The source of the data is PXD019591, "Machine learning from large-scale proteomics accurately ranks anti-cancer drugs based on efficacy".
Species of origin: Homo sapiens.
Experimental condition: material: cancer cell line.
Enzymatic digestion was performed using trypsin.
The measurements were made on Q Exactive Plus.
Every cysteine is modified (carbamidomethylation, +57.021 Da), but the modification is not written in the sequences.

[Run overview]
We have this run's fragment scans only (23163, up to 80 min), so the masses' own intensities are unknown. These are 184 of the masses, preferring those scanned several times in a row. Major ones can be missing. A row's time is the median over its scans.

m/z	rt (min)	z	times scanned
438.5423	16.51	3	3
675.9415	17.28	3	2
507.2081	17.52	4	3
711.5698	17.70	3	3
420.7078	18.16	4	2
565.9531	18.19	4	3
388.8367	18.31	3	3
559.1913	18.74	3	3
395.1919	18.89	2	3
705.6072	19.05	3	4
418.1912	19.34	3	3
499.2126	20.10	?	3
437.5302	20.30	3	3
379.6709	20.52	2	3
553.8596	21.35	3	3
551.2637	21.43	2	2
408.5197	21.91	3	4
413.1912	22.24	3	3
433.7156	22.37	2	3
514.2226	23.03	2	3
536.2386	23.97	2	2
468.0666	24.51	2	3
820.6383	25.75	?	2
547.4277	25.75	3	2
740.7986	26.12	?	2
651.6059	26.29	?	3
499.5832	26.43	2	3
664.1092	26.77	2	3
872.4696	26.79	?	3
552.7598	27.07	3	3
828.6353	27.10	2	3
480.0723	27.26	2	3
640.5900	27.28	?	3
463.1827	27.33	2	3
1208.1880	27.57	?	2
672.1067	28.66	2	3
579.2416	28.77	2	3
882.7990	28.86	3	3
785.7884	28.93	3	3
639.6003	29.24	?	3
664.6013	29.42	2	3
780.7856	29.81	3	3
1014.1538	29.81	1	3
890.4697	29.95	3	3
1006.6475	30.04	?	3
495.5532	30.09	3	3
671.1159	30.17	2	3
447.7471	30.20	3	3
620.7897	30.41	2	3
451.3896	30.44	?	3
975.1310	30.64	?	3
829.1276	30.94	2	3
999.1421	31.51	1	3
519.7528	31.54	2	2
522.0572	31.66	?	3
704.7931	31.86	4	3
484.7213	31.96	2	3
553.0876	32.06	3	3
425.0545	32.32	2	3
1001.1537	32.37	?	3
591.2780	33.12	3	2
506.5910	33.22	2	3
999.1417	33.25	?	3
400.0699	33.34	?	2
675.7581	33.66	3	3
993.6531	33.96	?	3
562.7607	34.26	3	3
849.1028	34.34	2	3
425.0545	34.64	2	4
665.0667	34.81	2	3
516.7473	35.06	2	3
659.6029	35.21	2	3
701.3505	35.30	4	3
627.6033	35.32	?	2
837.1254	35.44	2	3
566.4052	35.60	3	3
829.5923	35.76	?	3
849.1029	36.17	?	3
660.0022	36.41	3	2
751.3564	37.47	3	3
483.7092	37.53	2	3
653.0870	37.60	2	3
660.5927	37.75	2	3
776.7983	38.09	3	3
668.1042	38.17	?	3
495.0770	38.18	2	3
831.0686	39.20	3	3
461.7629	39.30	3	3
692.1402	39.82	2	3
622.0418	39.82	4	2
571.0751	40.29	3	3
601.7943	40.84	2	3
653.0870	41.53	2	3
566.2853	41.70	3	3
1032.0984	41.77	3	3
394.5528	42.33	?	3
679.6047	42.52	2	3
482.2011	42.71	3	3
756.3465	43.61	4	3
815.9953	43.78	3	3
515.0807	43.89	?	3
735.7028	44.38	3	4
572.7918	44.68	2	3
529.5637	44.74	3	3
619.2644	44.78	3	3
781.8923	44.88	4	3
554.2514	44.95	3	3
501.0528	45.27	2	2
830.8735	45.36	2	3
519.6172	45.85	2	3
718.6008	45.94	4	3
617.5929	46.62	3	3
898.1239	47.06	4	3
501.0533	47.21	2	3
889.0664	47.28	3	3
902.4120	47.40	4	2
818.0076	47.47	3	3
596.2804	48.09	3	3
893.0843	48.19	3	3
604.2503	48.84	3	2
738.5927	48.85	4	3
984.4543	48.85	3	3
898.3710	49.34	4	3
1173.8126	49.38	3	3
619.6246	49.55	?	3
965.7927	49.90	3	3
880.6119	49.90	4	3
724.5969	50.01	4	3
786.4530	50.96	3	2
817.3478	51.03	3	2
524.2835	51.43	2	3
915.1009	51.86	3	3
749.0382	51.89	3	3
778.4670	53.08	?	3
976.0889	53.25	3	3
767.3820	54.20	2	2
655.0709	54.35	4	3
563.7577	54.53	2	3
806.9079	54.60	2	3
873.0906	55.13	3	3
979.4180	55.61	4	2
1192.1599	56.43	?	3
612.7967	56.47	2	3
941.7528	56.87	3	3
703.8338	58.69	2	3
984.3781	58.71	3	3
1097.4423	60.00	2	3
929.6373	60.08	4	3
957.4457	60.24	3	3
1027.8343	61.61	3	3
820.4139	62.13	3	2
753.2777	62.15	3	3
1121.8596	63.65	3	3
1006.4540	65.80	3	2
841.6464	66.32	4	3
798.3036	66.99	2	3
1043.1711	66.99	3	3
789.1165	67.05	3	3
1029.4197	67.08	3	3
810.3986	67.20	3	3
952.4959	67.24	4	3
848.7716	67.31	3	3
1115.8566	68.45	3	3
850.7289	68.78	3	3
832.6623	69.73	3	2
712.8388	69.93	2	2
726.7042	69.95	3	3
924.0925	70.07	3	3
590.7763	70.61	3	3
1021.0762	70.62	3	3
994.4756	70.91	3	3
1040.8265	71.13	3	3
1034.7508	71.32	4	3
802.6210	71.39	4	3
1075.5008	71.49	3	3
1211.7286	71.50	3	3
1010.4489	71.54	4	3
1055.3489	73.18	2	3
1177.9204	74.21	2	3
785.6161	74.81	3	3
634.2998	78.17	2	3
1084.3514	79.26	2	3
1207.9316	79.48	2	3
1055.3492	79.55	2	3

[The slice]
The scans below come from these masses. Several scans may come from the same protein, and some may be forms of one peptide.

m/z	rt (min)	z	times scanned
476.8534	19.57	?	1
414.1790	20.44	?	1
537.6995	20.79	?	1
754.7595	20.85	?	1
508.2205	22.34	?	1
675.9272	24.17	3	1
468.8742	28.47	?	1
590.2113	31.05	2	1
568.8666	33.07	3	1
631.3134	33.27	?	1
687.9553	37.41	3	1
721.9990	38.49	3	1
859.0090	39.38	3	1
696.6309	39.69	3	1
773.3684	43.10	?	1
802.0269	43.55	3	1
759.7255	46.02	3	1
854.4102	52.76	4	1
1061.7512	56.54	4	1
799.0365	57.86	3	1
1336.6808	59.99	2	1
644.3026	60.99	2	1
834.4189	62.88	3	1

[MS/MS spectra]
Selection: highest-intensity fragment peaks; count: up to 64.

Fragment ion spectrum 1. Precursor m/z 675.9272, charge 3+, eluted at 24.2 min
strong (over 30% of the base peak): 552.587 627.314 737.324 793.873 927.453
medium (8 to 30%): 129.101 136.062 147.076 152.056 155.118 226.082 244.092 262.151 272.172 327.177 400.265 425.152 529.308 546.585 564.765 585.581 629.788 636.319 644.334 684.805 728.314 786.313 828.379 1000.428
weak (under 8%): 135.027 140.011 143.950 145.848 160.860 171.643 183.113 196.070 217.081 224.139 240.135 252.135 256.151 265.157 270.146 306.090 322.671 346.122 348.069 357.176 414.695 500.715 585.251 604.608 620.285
Identified fragments: 272.172: y2+; 400.265: y3+; 529.308: y4+; 265.157: y4++; 644.334: y5+; 322.671: y5++; 786.313: y13++; 256.151: y4-H2O++; 627.314: y5-NH3+; 828.379: y7-H3PO4+; 414.695: y7-H3PO4++; 1000.428: y9-H3PO4+; 500.715: y9-H3PO4++; 564.765: y10-H3PO4++; 737.324: y13-H3PO4++; 793.873: y14-H3PO4++; 244.092: b3-H3PO4+; 357.176: b4-H3PO4+; 140.011: a1+; 217.081: int. SE; 346.122: int. SEE
Peptide call: S(+79.97)SSISEEKGDS(+79.97)DDEKPR [40%]; else SS(+79.97)SISEEKGDS(+79.97)DDEKPR [35%]; else SSS(+79.97)ISEEKGDS(+79.97)DDEKPR [25%]
The fragments leave the site open.

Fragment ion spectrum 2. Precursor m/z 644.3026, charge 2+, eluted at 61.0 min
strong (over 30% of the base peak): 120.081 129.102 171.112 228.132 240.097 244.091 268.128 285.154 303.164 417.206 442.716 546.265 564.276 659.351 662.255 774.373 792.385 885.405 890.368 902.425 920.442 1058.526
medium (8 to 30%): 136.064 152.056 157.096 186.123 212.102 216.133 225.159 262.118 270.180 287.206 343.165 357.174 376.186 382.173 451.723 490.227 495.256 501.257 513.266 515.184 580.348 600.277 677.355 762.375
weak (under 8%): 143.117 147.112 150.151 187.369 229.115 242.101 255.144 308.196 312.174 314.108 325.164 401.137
Identified fragments: 147.112: y1+; 314.108: y2+; 401.137: y3+; 515.184: y4+; 662.255: y5+; 890.368: y7+; 171.112: b2+; 270.180: b3+; 513.266: b5+; 129.102: y1-H2O+; 216.133: y2-H3PO4+; 303.164: y3-H3PO4+; 417.206: y4-H3PO4+; 564.276: y5-H3PO4+; 677.355: y6-H3PO4+; 792.385: y7-H3PO4+; 920.442: y8-H3PO4+; 495.256: b5-H2O+; 143.117: a2+; 285.154: int. GVQ; 357.174: int. QDL; 376.186: int. DLF; 490.227: int. DLFN; 120.081: imm. F
Peptide call: LGVQDLFNSS(+79.97)K [85%]; else LGVQDLFNS(+79.97)SK [15%]
The fragments leave the site open.

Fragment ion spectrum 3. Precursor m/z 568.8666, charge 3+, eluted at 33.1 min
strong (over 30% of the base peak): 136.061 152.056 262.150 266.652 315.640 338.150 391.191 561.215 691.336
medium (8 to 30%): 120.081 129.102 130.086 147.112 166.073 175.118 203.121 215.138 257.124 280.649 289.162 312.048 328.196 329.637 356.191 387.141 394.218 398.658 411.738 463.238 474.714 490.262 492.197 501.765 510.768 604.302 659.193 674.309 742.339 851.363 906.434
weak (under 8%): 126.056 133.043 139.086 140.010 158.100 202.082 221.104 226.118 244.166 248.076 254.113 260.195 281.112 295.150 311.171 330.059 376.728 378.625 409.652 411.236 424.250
Identified fragments: 175.118: y1+; 262.150: y2+; 391.191: y3+; 490.262: y4+; 604.302: y5+; 691.336: y6+; 851.363: y7+; 474.714: y8++; 674.309: y6-NH3+; 492.197: b4-H3PO4+; 659.193: b5-H3PO4+; 378.625: b6-H3PO4++; 140.010: a1+; 133.043: imm. C(cam)
Peptide call: S(+79.97)RS(+79.97)VS(+79.97)PCSNVESR [95%]

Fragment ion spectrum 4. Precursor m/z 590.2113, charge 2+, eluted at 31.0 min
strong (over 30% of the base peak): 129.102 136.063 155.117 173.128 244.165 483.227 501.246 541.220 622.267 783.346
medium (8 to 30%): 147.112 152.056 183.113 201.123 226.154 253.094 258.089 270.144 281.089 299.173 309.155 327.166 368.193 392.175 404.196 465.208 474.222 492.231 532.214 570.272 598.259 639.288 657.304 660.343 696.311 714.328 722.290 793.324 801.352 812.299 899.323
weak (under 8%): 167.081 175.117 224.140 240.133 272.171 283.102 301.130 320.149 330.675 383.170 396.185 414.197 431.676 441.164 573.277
Identified fragments: 147.112: y1+; 244.165: y2+; 404.196: y3+; 501.246: y4+; 812.299: y7+; 899.323: y8+; 281.089: b2+; 129.102: y1-H2O+; 226.154: y2-H2O+; 570.272: y5-H3PO4+; 657.304: y6-H3PO4+; 714.328: y7-H3PO4+; 801.352: y8-H3PO4+; 441.164: y8-H2O++; 183.113: b2-H3PO4+; 270.144: b3-H3PO4+; 327.166: b4-H3PO4+; 414.197: b5-H3PO4+; 253.094: a2+; 541.220: parent-H3PO4++; 173.128: int. LS-CO; 201.123: int. LS; 258.089: int. PC
Peptide call: S(+79.97)LSGSS(+79.97)PCPK [98%]

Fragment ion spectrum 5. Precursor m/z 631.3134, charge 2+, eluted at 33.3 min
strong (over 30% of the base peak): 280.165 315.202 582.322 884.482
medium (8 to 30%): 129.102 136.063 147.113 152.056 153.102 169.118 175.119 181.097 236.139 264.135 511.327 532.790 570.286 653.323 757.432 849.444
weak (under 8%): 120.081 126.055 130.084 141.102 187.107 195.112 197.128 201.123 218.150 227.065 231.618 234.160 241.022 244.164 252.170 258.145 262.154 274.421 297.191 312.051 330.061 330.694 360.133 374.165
Identified fragments: 147.113: y1+; 218.150: y2+; 315.202: y3+; 511.327: y5+; 884.482: y9+; 129.102: y1-H2O+; 130.084: y1-NH3+; 201.123: y2-NH3+; 297.191: y3-H2O+; 181.097: b2-H3PO4+; 280.165: b3-H3PO4+; 360.133: b3-H2O+; 653.323: b7-H3PO4+; 849.444: b9-H3PO4+; 582.322: parent-H3PO4++; 187.107: int. VS; 197.128: int. PV; 374.165: int. SSQA; 570.286: int. PVSSQA
Peptide call: T(+79.97)PVSSQAPVPAK [99%]

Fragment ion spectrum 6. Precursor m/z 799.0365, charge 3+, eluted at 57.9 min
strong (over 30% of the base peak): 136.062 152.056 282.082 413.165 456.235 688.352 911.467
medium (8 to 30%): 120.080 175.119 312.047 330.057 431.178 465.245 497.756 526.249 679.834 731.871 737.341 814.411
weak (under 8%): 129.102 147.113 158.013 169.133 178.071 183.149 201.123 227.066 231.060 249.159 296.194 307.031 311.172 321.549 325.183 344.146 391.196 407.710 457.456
Identified fragments: 175.119: y1+; 814.411: y7+; 407.710: y7++; 911.467: y8+; 456.235: y8++; 737.341: y14++; 231.060: b2+; 344.146: b3+; 431.178: b4+; 497.756: y9-H3PO4++; 688.352: y14-H3PO4++; 731.871: y15-H3PO4++; 413.165: b4-H2O+; 526.249: b5-H2O+; 201.123: int. LS; 325.183: int. PGLG
Peptide call: DDLSLYGASPGLGGT(+79.97)PPSQNNVR [90%]

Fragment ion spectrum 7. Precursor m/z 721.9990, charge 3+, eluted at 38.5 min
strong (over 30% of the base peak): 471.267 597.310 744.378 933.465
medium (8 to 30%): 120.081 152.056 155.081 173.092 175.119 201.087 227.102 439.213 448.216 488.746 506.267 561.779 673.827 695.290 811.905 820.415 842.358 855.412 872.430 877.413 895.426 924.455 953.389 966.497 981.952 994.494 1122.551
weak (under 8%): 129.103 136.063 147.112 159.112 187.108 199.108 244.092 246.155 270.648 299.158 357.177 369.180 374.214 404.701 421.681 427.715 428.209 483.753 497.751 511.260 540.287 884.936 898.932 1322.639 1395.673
Identified fragments: 175.119: y1+; 246.155: y2+; 374.214: y3+; 471.267: y4+; 695.290: y6+; 842.358: y7+; 421.681: y7++; 201.087: b2+; 404.701: b7++; 1322.639: b12+; 540.287: y5-H3PO4+; 270.648: y5-H3PO4++; 597.310: y6-H3PO4+; 299.158: y6-H3PO4++; 744.378: y7-H3PO4+; 872.430: y8-H3PO4+; 953.389: y8-NH3+; 820.415: y15-H3PO4++; 884.936: y16-H3PO4++; 933.465: y17-H3PO4++; 173.092: a2+; 159.112: int. SV-CO; 187.108: int. SV; 199.108: int. EP-CO; 227.102: int. EP; 511.260: int. PEQR; 120.081: imm. F
Peptide call: AEPEQRPEASVQFGS(+79.97)PQAR [99%]

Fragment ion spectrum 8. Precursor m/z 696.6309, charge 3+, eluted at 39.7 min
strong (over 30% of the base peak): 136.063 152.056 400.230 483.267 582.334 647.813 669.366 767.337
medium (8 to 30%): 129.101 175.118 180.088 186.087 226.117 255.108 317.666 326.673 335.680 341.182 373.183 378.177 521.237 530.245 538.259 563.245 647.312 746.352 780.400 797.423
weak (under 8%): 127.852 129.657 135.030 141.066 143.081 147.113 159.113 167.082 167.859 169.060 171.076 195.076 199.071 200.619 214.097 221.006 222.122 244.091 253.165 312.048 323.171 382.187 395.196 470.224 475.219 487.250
Identified fragments: 175.118: y1+; 400.230: y3+; 200.619: y3++; 767.337: y6+; 186.087: b2+; 487.250: b5+; 483.267: y4-H3PO4+; 582.334: y5-H3PO4+; 669.366: y6-H3PO4+; 797.423: y7-H3PO4+; 169.060: b2-NH3+; 255.108: b3-H2O+; 470.224: b5-NH3+; 226.117: int. PQ; 244.091: int. NE
Peptide call: QGSITS(+79.97)PQANEQSVT(+79.97)PQR [90%]

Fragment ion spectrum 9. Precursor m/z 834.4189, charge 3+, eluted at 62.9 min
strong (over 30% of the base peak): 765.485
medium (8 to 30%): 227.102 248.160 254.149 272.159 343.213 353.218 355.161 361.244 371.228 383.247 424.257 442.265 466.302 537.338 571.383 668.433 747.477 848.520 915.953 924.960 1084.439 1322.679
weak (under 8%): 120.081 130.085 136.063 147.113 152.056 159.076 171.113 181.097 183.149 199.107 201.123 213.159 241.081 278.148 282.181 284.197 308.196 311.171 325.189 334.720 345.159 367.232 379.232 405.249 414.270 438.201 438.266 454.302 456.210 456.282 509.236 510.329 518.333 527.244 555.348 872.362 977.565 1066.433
Identified fragments: 147.113: y1+; 248.160: y2+; 361.244: y3+; 571.383: y5+; 668.433: y6+; 334.720: y6++; 765.485: y7+; 383.247: y7++; 159.076: b2+; 272.159: b3+; 371.228: b4+; 442.265: b5+; 555.348: b6+; 130.085: y1-NH3+; 747.477: y7-H2O+; 848.520: y8-H3PO4+; 977.565: y9-H3PO4+; 1322.679: y12-H3PO4+; 924.960: y17-H3PO4++; 254.149: b3-H2O+; 353.218: b4-H2O+; 424.257: b5-H2O+; 537.338: b6-H2O+; 414.270: a5+; 171.113: int. VA; 199.107: int. PE-CO; 201.123: int. SL; 213.159: int. LV; 227.102: int. PE; 282.181: int. ALP; 284.197: int. LVA; 308.196: int. PPL; 355.161: int. PEQ; 405.249: int. PPPL; 456.210: int. PEQT; 518.333: int. PPPLL; 527.244: int. PEQTA
Peptide call: ASLVALPEQTASEEET(+79.97)PPPLLTK [90%]; else ASLVALPEQTAS(+79.97)EEETPPPLLTK [5%]
The fragments leave the site open.

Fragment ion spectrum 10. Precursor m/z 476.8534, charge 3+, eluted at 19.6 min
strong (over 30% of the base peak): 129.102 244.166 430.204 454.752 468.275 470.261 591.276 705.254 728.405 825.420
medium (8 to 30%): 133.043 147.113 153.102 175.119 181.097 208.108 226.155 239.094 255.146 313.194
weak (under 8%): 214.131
Identified fragments: 147.113: y1+; 244.166: y2+; 470.261: y4+; 214.131: b2+; 430.204: b4+; 129.102: y1-H2O+; 226.155: y2-H2O+; 133.043: imm. C(cam)
Peptide call: GRSECDSS(+79.97)PEPK [85%]; else GRSECDS(+79.97)SPEPK [10%]
The fragments leave the site open.

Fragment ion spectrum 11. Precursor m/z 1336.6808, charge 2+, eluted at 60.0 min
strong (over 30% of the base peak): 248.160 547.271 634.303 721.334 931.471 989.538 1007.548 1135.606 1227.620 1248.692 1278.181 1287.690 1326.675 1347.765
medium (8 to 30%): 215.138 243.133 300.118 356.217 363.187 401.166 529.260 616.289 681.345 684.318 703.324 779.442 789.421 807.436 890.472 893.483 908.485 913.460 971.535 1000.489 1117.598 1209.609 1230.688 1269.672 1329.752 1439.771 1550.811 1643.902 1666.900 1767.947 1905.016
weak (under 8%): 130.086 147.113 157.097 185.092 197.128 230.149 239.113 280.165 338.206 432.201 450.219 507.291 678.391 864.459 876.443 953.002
Identified fragments: 147.113: y1+; 248.160: y2+; 363.187: y3+; 450.219: y4+; 547.271: y5+; 634.303: y6+; 721.334: y7+; 931.471: y9+; 243.133: b2+; 356.217: b3+; 807.436: b7+; 908.485: b8+; 1007.548: b9+; 1135.606: b10+; 1248.692: b11+; 1347.765: b12+; 130.086: y1-NH3+; 230.149: y2-H2O+; 529.260: y5-H2O+; 616.289: y6-H2O+; 703.324: y7-H2O+; 913.460: y9-H2O+; 1000.489: y10-H3PO4+; 1227.620: y13-H3PO4+; 1326.675: y14-H3PO4+; 1439.771: y15-H3PO4+; 1666.900: y17-H3PO4+; 1767.947: y18-H3PO4+; 1905.016: y19-H3PO4+; 953.002: y19-H3PO4++; 338.206: b3-H2O+; 789.421: b7-H2O+; 890.472: b8-H2O+; 989.538: b9-H2O+; 1117.598: b10-H2O+; 1230.688: b11-H2O+; 1329.752: b12-H2O+; 1643.902: b16-H3PO4+; 215.138: a2+; 779.442: a7+; 1287.690: parent-H3PO4++; 157.097: int. VG; 185.092: int. SP; 239.113: int. HT; 300.118: int. PSD; 401.166: int. PSDT
Peptide call: ELLVSQHTVQLVGGLS(+79.97)PLSSPSDTK [99%]

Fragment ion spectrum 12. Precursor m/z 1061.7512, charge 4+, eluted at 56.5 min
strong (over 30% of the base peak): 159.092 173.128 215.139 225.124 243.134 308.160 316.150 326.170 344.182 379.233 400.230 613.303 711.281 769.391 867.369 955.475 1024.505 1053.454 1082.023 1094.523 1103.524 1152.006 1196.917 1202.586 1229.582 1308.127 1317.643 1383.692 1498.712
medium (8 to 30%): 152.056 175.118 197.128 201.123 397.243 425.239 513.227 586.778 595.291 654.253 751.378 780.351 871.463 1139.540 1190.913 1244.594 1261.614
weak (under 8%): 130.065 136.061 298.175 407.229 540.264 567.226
Identified fragments: 175.118: y1+; 400.230: y3+; 567.226: y4+; 654.253: y5+; 711.281: y6+; 867.369: y8+; 1053.454: y9+; 1229.582: y33+++; 243.134: b2+; 344.182: b3+; 955.475: b10+; 613.303: y6-H3PO4+; 769.391: y8-H3PO4+; 1103.524: y20-H3PO4++; 225.124: b2-H2O+; 326.170: b3-H2O+; 425.239: b4-H2O+; 540.264: b5-H2O+; 215.139: a2+; 173.128: int. TV-CO; 201.123: int. TV; 316.150: int. TVD; 513.227: int. PTAAGD; 159.092: imm. W
Peptide call: ELTVDPTAAGDVRPIMHHPPNQIDDLETQWGVGSS(+79.97)PQR [80%]; else ELTVDPTAAGDVRPIMHHPPNQIDDLETQWGVGS(+79.97)SPQR [5%]
The fragments leave the site open.

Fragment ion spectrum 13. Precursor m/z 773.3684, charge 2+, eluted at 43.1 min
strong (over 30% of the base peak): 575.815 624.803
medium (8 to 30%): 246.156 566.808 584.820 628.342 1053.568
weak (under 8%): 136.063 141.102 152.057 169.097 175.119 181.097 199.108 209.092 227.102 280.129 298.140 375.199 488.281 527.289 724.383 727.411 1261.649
Identified fragments: 175.119: y1+; 246.156: y2+; 375.199: y3+; 488.281: y4+; 624.803: y11++; 169.097: b2+; 298.140: b3+; 628.342: y6-H3PO4+; 727.411: y7-H3PO4+; 1053.568: y10-H3PO4+; 527.289: y10-H3PO4++; 575.815: y11-H3PO4++; 280.129: b3-H2O+; 141.102: a2+; 724.383: parent-H3PO4++; 181.097: int. PT-H2O; 199.108: int. PT; 209.092: int. PE-H2O; 227.102: int. PE
Peptide call: APEPPTQVGT(+79.97)LEAR [98%]

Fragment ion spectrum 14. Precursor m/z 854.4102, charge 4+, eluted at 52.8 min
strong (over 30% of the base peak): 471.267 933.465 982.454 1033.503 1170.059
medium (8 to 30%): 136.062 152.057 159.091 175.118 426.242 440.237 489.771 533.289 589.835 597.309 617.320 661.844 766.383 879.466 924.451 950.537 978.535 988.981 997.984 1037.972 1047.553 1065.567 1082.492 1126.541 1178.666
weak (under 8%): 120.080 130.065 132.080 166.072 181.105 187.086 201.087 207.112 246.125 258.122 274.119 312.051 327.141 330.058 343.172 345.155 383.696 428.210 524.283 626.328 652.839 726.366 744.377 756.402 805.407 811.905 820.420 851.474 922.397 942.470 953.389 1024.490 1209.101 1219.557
Identified fragments: 175.118: y1+; 471.267: y4+; 982.454: y17++; 1082.492: y19++; 343.172: b3+; 766.383: b8+; 383.696: b8++; 879.466: b9+; 440.237: b9++; 978.535: b10+; 489.771: b10++; 1065.567: b11+; 533.289: b11++; 626.328: b12++; 661.844: b13++; 726.366: b14++; 597.309: y6-H3PO4+; 744.377: y7-H3PO4+; 953.389: y8-NH3+; 820.420: y15-H3PO4++; 933.465: y17-H3PO4++; 997.984: y18-H3PO4++; 1037.972: y18-H2O++; 1033.503: y19-H3PO4++; 1126.541: y20-H3PO4++; 1170.059: y21-H3PO4++; 1047.553: b11-H2O+; 524.283: b11-H2O++; 617.320: b12-H2O++; 652.839: b13-H2O++; 851.474: a9+; 950.537: a10+; 201.087: int. AE; 246.125: int. SW-CO; 258.122: int. WA; 274.119: int. SW; 345.155: int. SWA; 120.080: imm. F; 159.091: imm. W
Peptide call: EGRPPATGLVSWAEPEQRPEASVQFGS(+79.97)PQAR [90%]

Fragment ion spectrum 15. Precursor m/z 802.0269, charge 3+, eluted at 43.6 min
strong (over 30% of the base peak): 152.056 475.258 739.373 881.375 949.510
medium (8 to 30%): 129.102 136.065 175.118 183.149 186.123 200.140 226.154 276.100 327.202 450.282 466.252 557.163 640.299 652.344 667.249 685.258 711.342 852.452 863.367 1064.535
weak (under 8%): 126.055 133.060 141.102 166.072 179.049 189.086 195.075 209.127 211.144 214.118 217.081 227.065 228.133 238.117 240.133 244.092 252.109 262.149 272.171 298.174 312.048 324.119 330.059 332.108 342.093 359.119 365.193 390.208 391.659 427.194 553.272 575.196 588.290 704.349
Identified fragments: 175.118: y1+; 450.282: y3+; 652.344: y5+; 739.373: y6+; 852.452: y7+; 949.510: y8+; 475.258: y8++; 1064.535: y9+; 226.154: b2+; 327.202: b3+; 685.258: b5+; 391.659: b6++; 881.375: b7+; 466.252: y8-H2O++; 588.290: y10-NH3++; 209.127: b2-NH3+; 667.249: b5-H2O+; 863.367: b7-H2O+; 183.149: int. PL-CO; 189.086: int. SE-CO; 211.144: int. PL; 217.081: int. SE; 244.092: int. DQ; 298.174: int. PLS; 332.108: int. SED; 359.119: int. DQD; 557.163: int. PTY(+79.97)D
Peptide call: KPTY(+79.97)DPVSEDQDPLSSDFKR [95%]

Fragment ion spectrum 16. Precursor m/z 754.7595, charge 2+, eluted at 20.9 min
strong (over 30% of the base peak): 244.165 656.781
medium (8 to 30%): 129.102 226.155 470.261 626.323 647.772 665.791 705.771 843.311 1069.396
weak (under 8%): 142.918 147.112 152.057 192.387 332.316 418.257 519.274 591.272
Against scan 10, the neutral mass is about 79.97 Da heavier. Recurring here: that scan's y1+, y2+ and y4+.
Identified fragments: 147.112: y1+; 244.165: y2+; 470.261: y4+; 129.102: y1-H2O+; 226.155: y2-H2O+; 626.323: y6-H3PO4+; 705.771: parent-H3PO4++
Peptide call: GRS(+79.97)ECDSS(+79.97)PEPK [60%]; else GRS(+79.97)ECDS(+79.97)SPEPK [20%]; else GRSECDS(+79.97)S(+79.97)PEPK [10%]
The fragments leave the site open.

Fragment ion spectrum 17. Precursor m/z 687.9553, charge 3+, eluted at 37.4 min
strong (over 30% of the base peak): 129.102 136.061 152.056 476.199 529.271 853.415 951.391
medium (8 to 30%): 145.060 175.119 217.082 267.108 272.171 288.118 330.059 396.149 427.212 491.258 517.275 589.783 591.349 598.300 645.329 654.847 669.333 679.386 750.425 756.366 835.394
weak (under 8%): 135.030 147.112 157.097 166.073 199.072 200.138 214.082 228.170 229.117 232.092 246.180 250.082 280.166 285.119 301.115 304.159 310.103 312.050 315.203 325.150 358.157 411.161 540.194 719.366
Identified fragments: 175.119: y1+; 304.159: y2+; 529.271: y4+; 951.391: y8+; 476.199: y8++; 589.783: y10++; 145.060: b2+; 232.092: b3+; 669.333: y6-H3PO4+; 756.366: y7-H3PO4+; 853.415: y8-H3PO4+; 427.212: y8-H3PO4++; 491.258: y9-H3PO4++; 654.847: y12-H3PO4++; 719.366: y13-H3PO4++; 214.082: b3-H2O+; 301.115: b4-H3PO4+; 228.170: int. VK; 229.117: int. LD; 358.157: int. ELD
Peptide call: SGSS(+79.97)QELDVKPSAS(+79.97)PQER [80%]; else SGS(+79.97)SQELDVKPSAS(+79.97)PQER [15%]
The fragments leave the site open.

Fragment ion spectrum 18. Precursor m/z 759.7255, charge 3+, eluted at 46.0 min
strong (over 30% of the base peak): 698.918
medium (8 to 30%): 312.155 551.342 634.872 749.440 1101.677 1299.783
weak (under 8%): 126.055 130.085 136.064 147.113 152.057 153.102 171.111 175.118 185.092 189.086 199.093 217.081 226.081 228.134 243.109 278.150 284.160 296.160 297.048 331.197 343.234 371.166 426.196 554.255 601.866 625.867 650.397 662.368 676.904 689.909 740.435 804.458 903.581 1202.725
Identified fragments: 147.113: y1+; 343.234: y3+; 903.581: y8+; 1101.677: y10+; 551.342: y10++; 1202.725: y11+; 601.866: y11++; 1299.783: y12+; 650.397: y12++; 698.918: y13++; 749.440: y14++; 297.048: b2+; 130.085: y1-NH3+; 689.909: y13-H2O++; 740.435: y14-H2O++; 312.155: b3-H3PO4+; 426.196: b4-H3PO4+; 554.255: b5-H3PO4+; 228.134: int. IN; 243.109: int. NQ; 278.150: int. TPP-H2O; 296.160: int. TPP; 371.166: int. NQQ
Peptide call: S(+79.97)EINQQTPPTPTPRPPLPVK [80%]; else SEINQQT(+79.97)PPTPTPRPPLPVK [15%]
The fragments leave the site open.

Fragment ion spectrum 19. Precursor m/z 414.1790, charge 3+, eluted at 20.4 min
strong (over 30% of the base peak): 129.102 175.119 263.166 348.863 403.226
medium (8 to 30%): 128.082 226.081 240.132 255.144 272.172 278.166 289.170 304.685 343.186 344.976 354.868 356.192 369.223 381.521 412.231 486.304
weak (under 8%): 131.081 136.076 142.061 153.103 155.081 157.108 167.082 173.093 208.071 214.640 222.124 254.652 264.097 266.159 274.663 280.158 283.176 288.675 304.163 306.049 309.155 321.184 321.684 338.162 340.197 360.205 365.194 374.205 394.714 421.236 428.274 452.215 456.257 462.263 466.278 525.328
Identified fragments: 175.119: y1+; 428.274: y3+; 214.640: y3++; 525.328: y4+; 263.166: y4++; 240.132: b2+; 157.108: y1-H2O+; 254.652: y4-NH3++; 304.685: y5-H3PO4++; 452.215: y7-H3PO4++; 222.124: b2-H2O+; 309.155: b3-H3PO4+; 155.081: b3-H3PO4++; 381.521: parent-H3PO4+++
Peptide call: (-17.03)-QKS(+79.97)QT(+79.97)PPRR [99%]

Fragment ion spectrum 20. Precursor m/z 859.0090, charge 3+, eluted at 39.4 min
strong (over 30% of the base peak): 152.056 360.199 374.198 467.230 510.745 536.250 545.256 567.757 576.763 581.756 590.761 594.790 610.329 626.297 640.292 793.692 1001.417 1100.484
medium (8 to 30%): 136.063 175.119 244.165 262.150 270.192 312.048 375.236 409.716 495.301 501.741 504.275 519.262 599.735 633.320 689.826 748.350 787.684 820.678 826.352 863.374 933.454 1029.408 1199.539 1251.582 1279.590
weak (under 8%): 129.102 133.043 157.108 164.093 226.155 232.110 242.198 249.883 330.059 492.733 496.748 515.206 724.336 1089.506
Identified fragments: 175.119: y1+; 262.150: y2+; 375.236: y3+; 504.275: y4+; 633.320: y5+; 748.350: y6+; 863.374: y7+; 270.192: b2+; 495.301: b4+; 610.329: b5+; 374.198: b6++; 409.716: b7++; 933.454: b8+; 467.230: b8++; 510.745: b9++; 590.761: b10++; 1279.590: b11+; 640.292: b11++; 689.826: b12++; 157.108: y1-H2O+; 599.735: y10-H3PO4++; 501.741: b9-H2O++; 581.756: b10-H2O++; 724.336: b13-H3PO4++; 242.198: a2+; 1251.582: a11+; 826.352: parent-H3PO4+++; 133.043: imm. C(cam)
Peptide call: RLPQDHADSCVVS(+79.97)S(+79.97)DDEELSR [99%]

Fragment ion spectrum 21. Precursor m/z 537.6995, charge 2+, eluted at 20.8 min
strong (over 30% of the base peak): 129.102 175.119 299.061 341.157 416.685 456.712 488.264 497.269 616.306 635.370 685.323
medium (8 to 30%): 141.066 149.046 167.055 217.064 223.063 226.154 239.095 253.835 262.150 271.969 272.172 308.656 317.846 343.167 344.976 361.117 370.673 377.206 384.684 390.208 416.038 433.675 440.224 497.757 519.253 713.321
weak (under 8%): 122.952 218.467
Identified fragments: 175.119: y1+; 262.150: y2+; 390.208: y3+; 519.253: y4+; 616.306: y5+; 308.656: y5++; 685.323: y6-H3PO4+; 343.167: y6-H3PO4++; 416.685: y7-H3PO4++; 361.117: b4-H3PO4+
Peptide call: SGM(+15.99)S(+79.97)PEQSR [99%]

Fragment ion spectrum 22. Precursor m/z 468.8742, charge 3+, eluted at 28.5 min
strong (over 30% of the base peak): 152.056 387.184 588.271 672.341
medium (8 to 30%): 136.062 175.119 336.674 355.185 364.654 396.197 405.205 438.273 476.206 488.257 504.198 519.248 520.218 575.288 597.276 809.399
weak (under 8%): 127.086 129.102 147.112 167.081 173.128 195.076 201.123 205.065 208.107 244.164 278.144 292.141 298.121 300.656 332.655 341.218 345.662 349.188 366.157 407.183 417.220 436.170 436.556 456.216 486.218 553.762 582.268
Identified fragments: 175.119: y1+; 417.220: y4+; 488.257: y5+; 575.288: y6+; 672.341: y7+; 336.674: y7++; 809.399: y8+; 405.205: y8++; 519.248: y10++; 201.123: b2+; 396.197: y8-H2O++; 553.762: y11-H3PO4++; 597.276: y12-H3PO4++; 173.128: a2+; 366.157: int. PMH
Peptide call: ISS(+79.97)PMHPSAGGQR [99%]

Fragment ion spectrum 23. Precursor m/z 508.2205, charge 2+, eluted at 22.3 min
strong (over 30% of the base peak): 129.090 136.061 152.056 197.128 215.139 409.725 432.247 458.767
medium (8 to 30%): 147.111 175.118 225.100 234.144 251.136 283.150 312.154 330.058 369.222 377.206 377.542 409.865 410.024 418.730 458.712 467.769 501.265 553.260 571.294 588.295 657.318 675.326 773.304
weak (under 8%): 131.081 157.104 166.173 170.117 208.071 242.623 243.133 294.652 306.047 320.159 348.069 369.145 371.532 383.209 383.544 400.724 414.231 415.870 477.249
Identified fragments: 147.111: y1+; 234.144: y2+; 432.247: y4+; 773.304: y7+; 243.133: b2+; 414.231: y4-H2O+; 501.265: y5-H3PO4+; 251.136: y5-H3PO4++; 588.295: y6-H3PO4+; 294.652: y6-H3PO4++; 675.326: y7-H3PO4+; 312.154: b3-H2O+; 215.139: a2+
Peptide call: EISSS(+79.97)PTSK [95%]

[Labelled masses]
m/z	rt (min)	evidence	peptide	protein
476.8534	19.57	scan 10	GRSECDSS(+79.97)PEPK (site uncertain)	SRRM2
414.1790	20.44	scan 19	(-17.03)-QKS(+79.97)QT(+79.97)PPRR	SRRM2
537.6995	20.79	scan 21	SGM(+15.99)S(+79.97)PEQSR	SRRM2
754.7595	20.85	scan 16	GRS(+79.97)ECDSS(+79.97)PEPK (site uncertain)	SRRM2
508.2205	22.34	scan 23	EISSS(+79.97)PTSK	SRRM2
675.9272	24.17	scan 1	S(+79.97)SSISEEKGDS(+79.97)DDEKPR (site uncertain)	ACIN1
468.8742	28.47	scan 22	ISS(+79.97)PMHPSAGGQR	SUPT5H
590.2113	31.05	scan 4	S(+79.97)LSGSS(+79.97)PCPK	SRRM2
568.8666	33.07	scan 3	S(+79.97)RS(+79.97)VS(+79.97)PCSNVESR	SRRM2
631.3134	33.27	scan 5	T(+79.97)PVSSQAPVPAK	INPP5D
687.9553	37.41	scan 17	SGSS(+79.97)QELDVKPSAS(+79.97)PQER (site uncertain)	SRRM2
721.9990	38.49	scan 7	AEPEQRPEASVQFGS(+79.97)PQAR	C16orf54
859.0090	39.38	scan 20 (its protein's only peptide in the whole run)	RLPQDHADSCVVS(+79.97)S(+79.97)DDEELSR	RNF4 (rests on one peptide)
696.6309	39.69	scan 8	QGSITS(+79.97)PQANEQSVT(+79.97)PQR	SRRM2
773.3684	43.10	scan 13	APEPPTQVGT(+79.97)LEAR	C16orf54
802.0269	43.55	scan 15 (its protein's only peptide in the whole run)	KPTY(+79.97)DPVSEDQDPLSSDFKR	TNK2 (rests on one peptide)
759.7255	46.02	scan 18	S(+79.97)EINQQTPPTPTPRPPLPVK (site uncertain)	INPP5D
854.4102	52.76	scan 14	EGRPPATGLVSWAEPEQRPEASVQFGS(+79.97)PQAR	C16orf54
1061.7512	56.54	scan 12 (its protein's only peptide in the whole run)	ELTVDPTAAGDVRPIMHHPPNQIDDLETQWGVGSS(+79.97)PQR (site uncertain)	KIF2A (rests on one peptide)
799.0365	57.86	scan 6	DDLSLYGASPGLGGT(+79.97)PPSQNNVR	C15orf39
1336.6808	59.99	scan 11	ELLVSQHTVQLVGGLS(+79.97)PLSSPSDTK	ACIN1
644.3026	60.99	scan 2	LGVQDLFNSS(+79.97)K (site uncertain)	SERPINB1
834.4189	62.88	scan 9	ASLVALPEQTASEEET(+79.97)PPPLLTK (site uncertain)	ACIN1

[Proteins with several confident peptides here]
- Scans 1, 9 and 11: 3 peptides of Apoptotic chromatin condensation inducer in the nucleus (ACIN1, Q9UKV3). These scans cover residues 206-222, 399-421 and 463-487 of its 1341 residues.
- Scans 3, 4, 8, 10, 16, 17, 19, 21 and 23: 8 peptides of Serine/arginine repetitive matrix protein 2 (SRRM2, Q9UQ35). These scans cover residues 452-460, 778-796, 852-869, 950-962, 1129-1137, 1476-1487 and 1539-1556 of its 2752 residues.
- Scans 5 and 18: 2 peptides of Phosphatidylinositol 3,4,5-trisphosphate 5-phosphatase 1 (INPP5D, Q92835). These scans cover residues 1108-1119 and 1127-1146 of its 1189 residues.
- Scans 7, 13 and 14: 3 peptides of Transmembrane protein C16orf54 (C16orf54, Q6UWD8). These scans cover residues 107-120 and 158-188 of its 224 residues.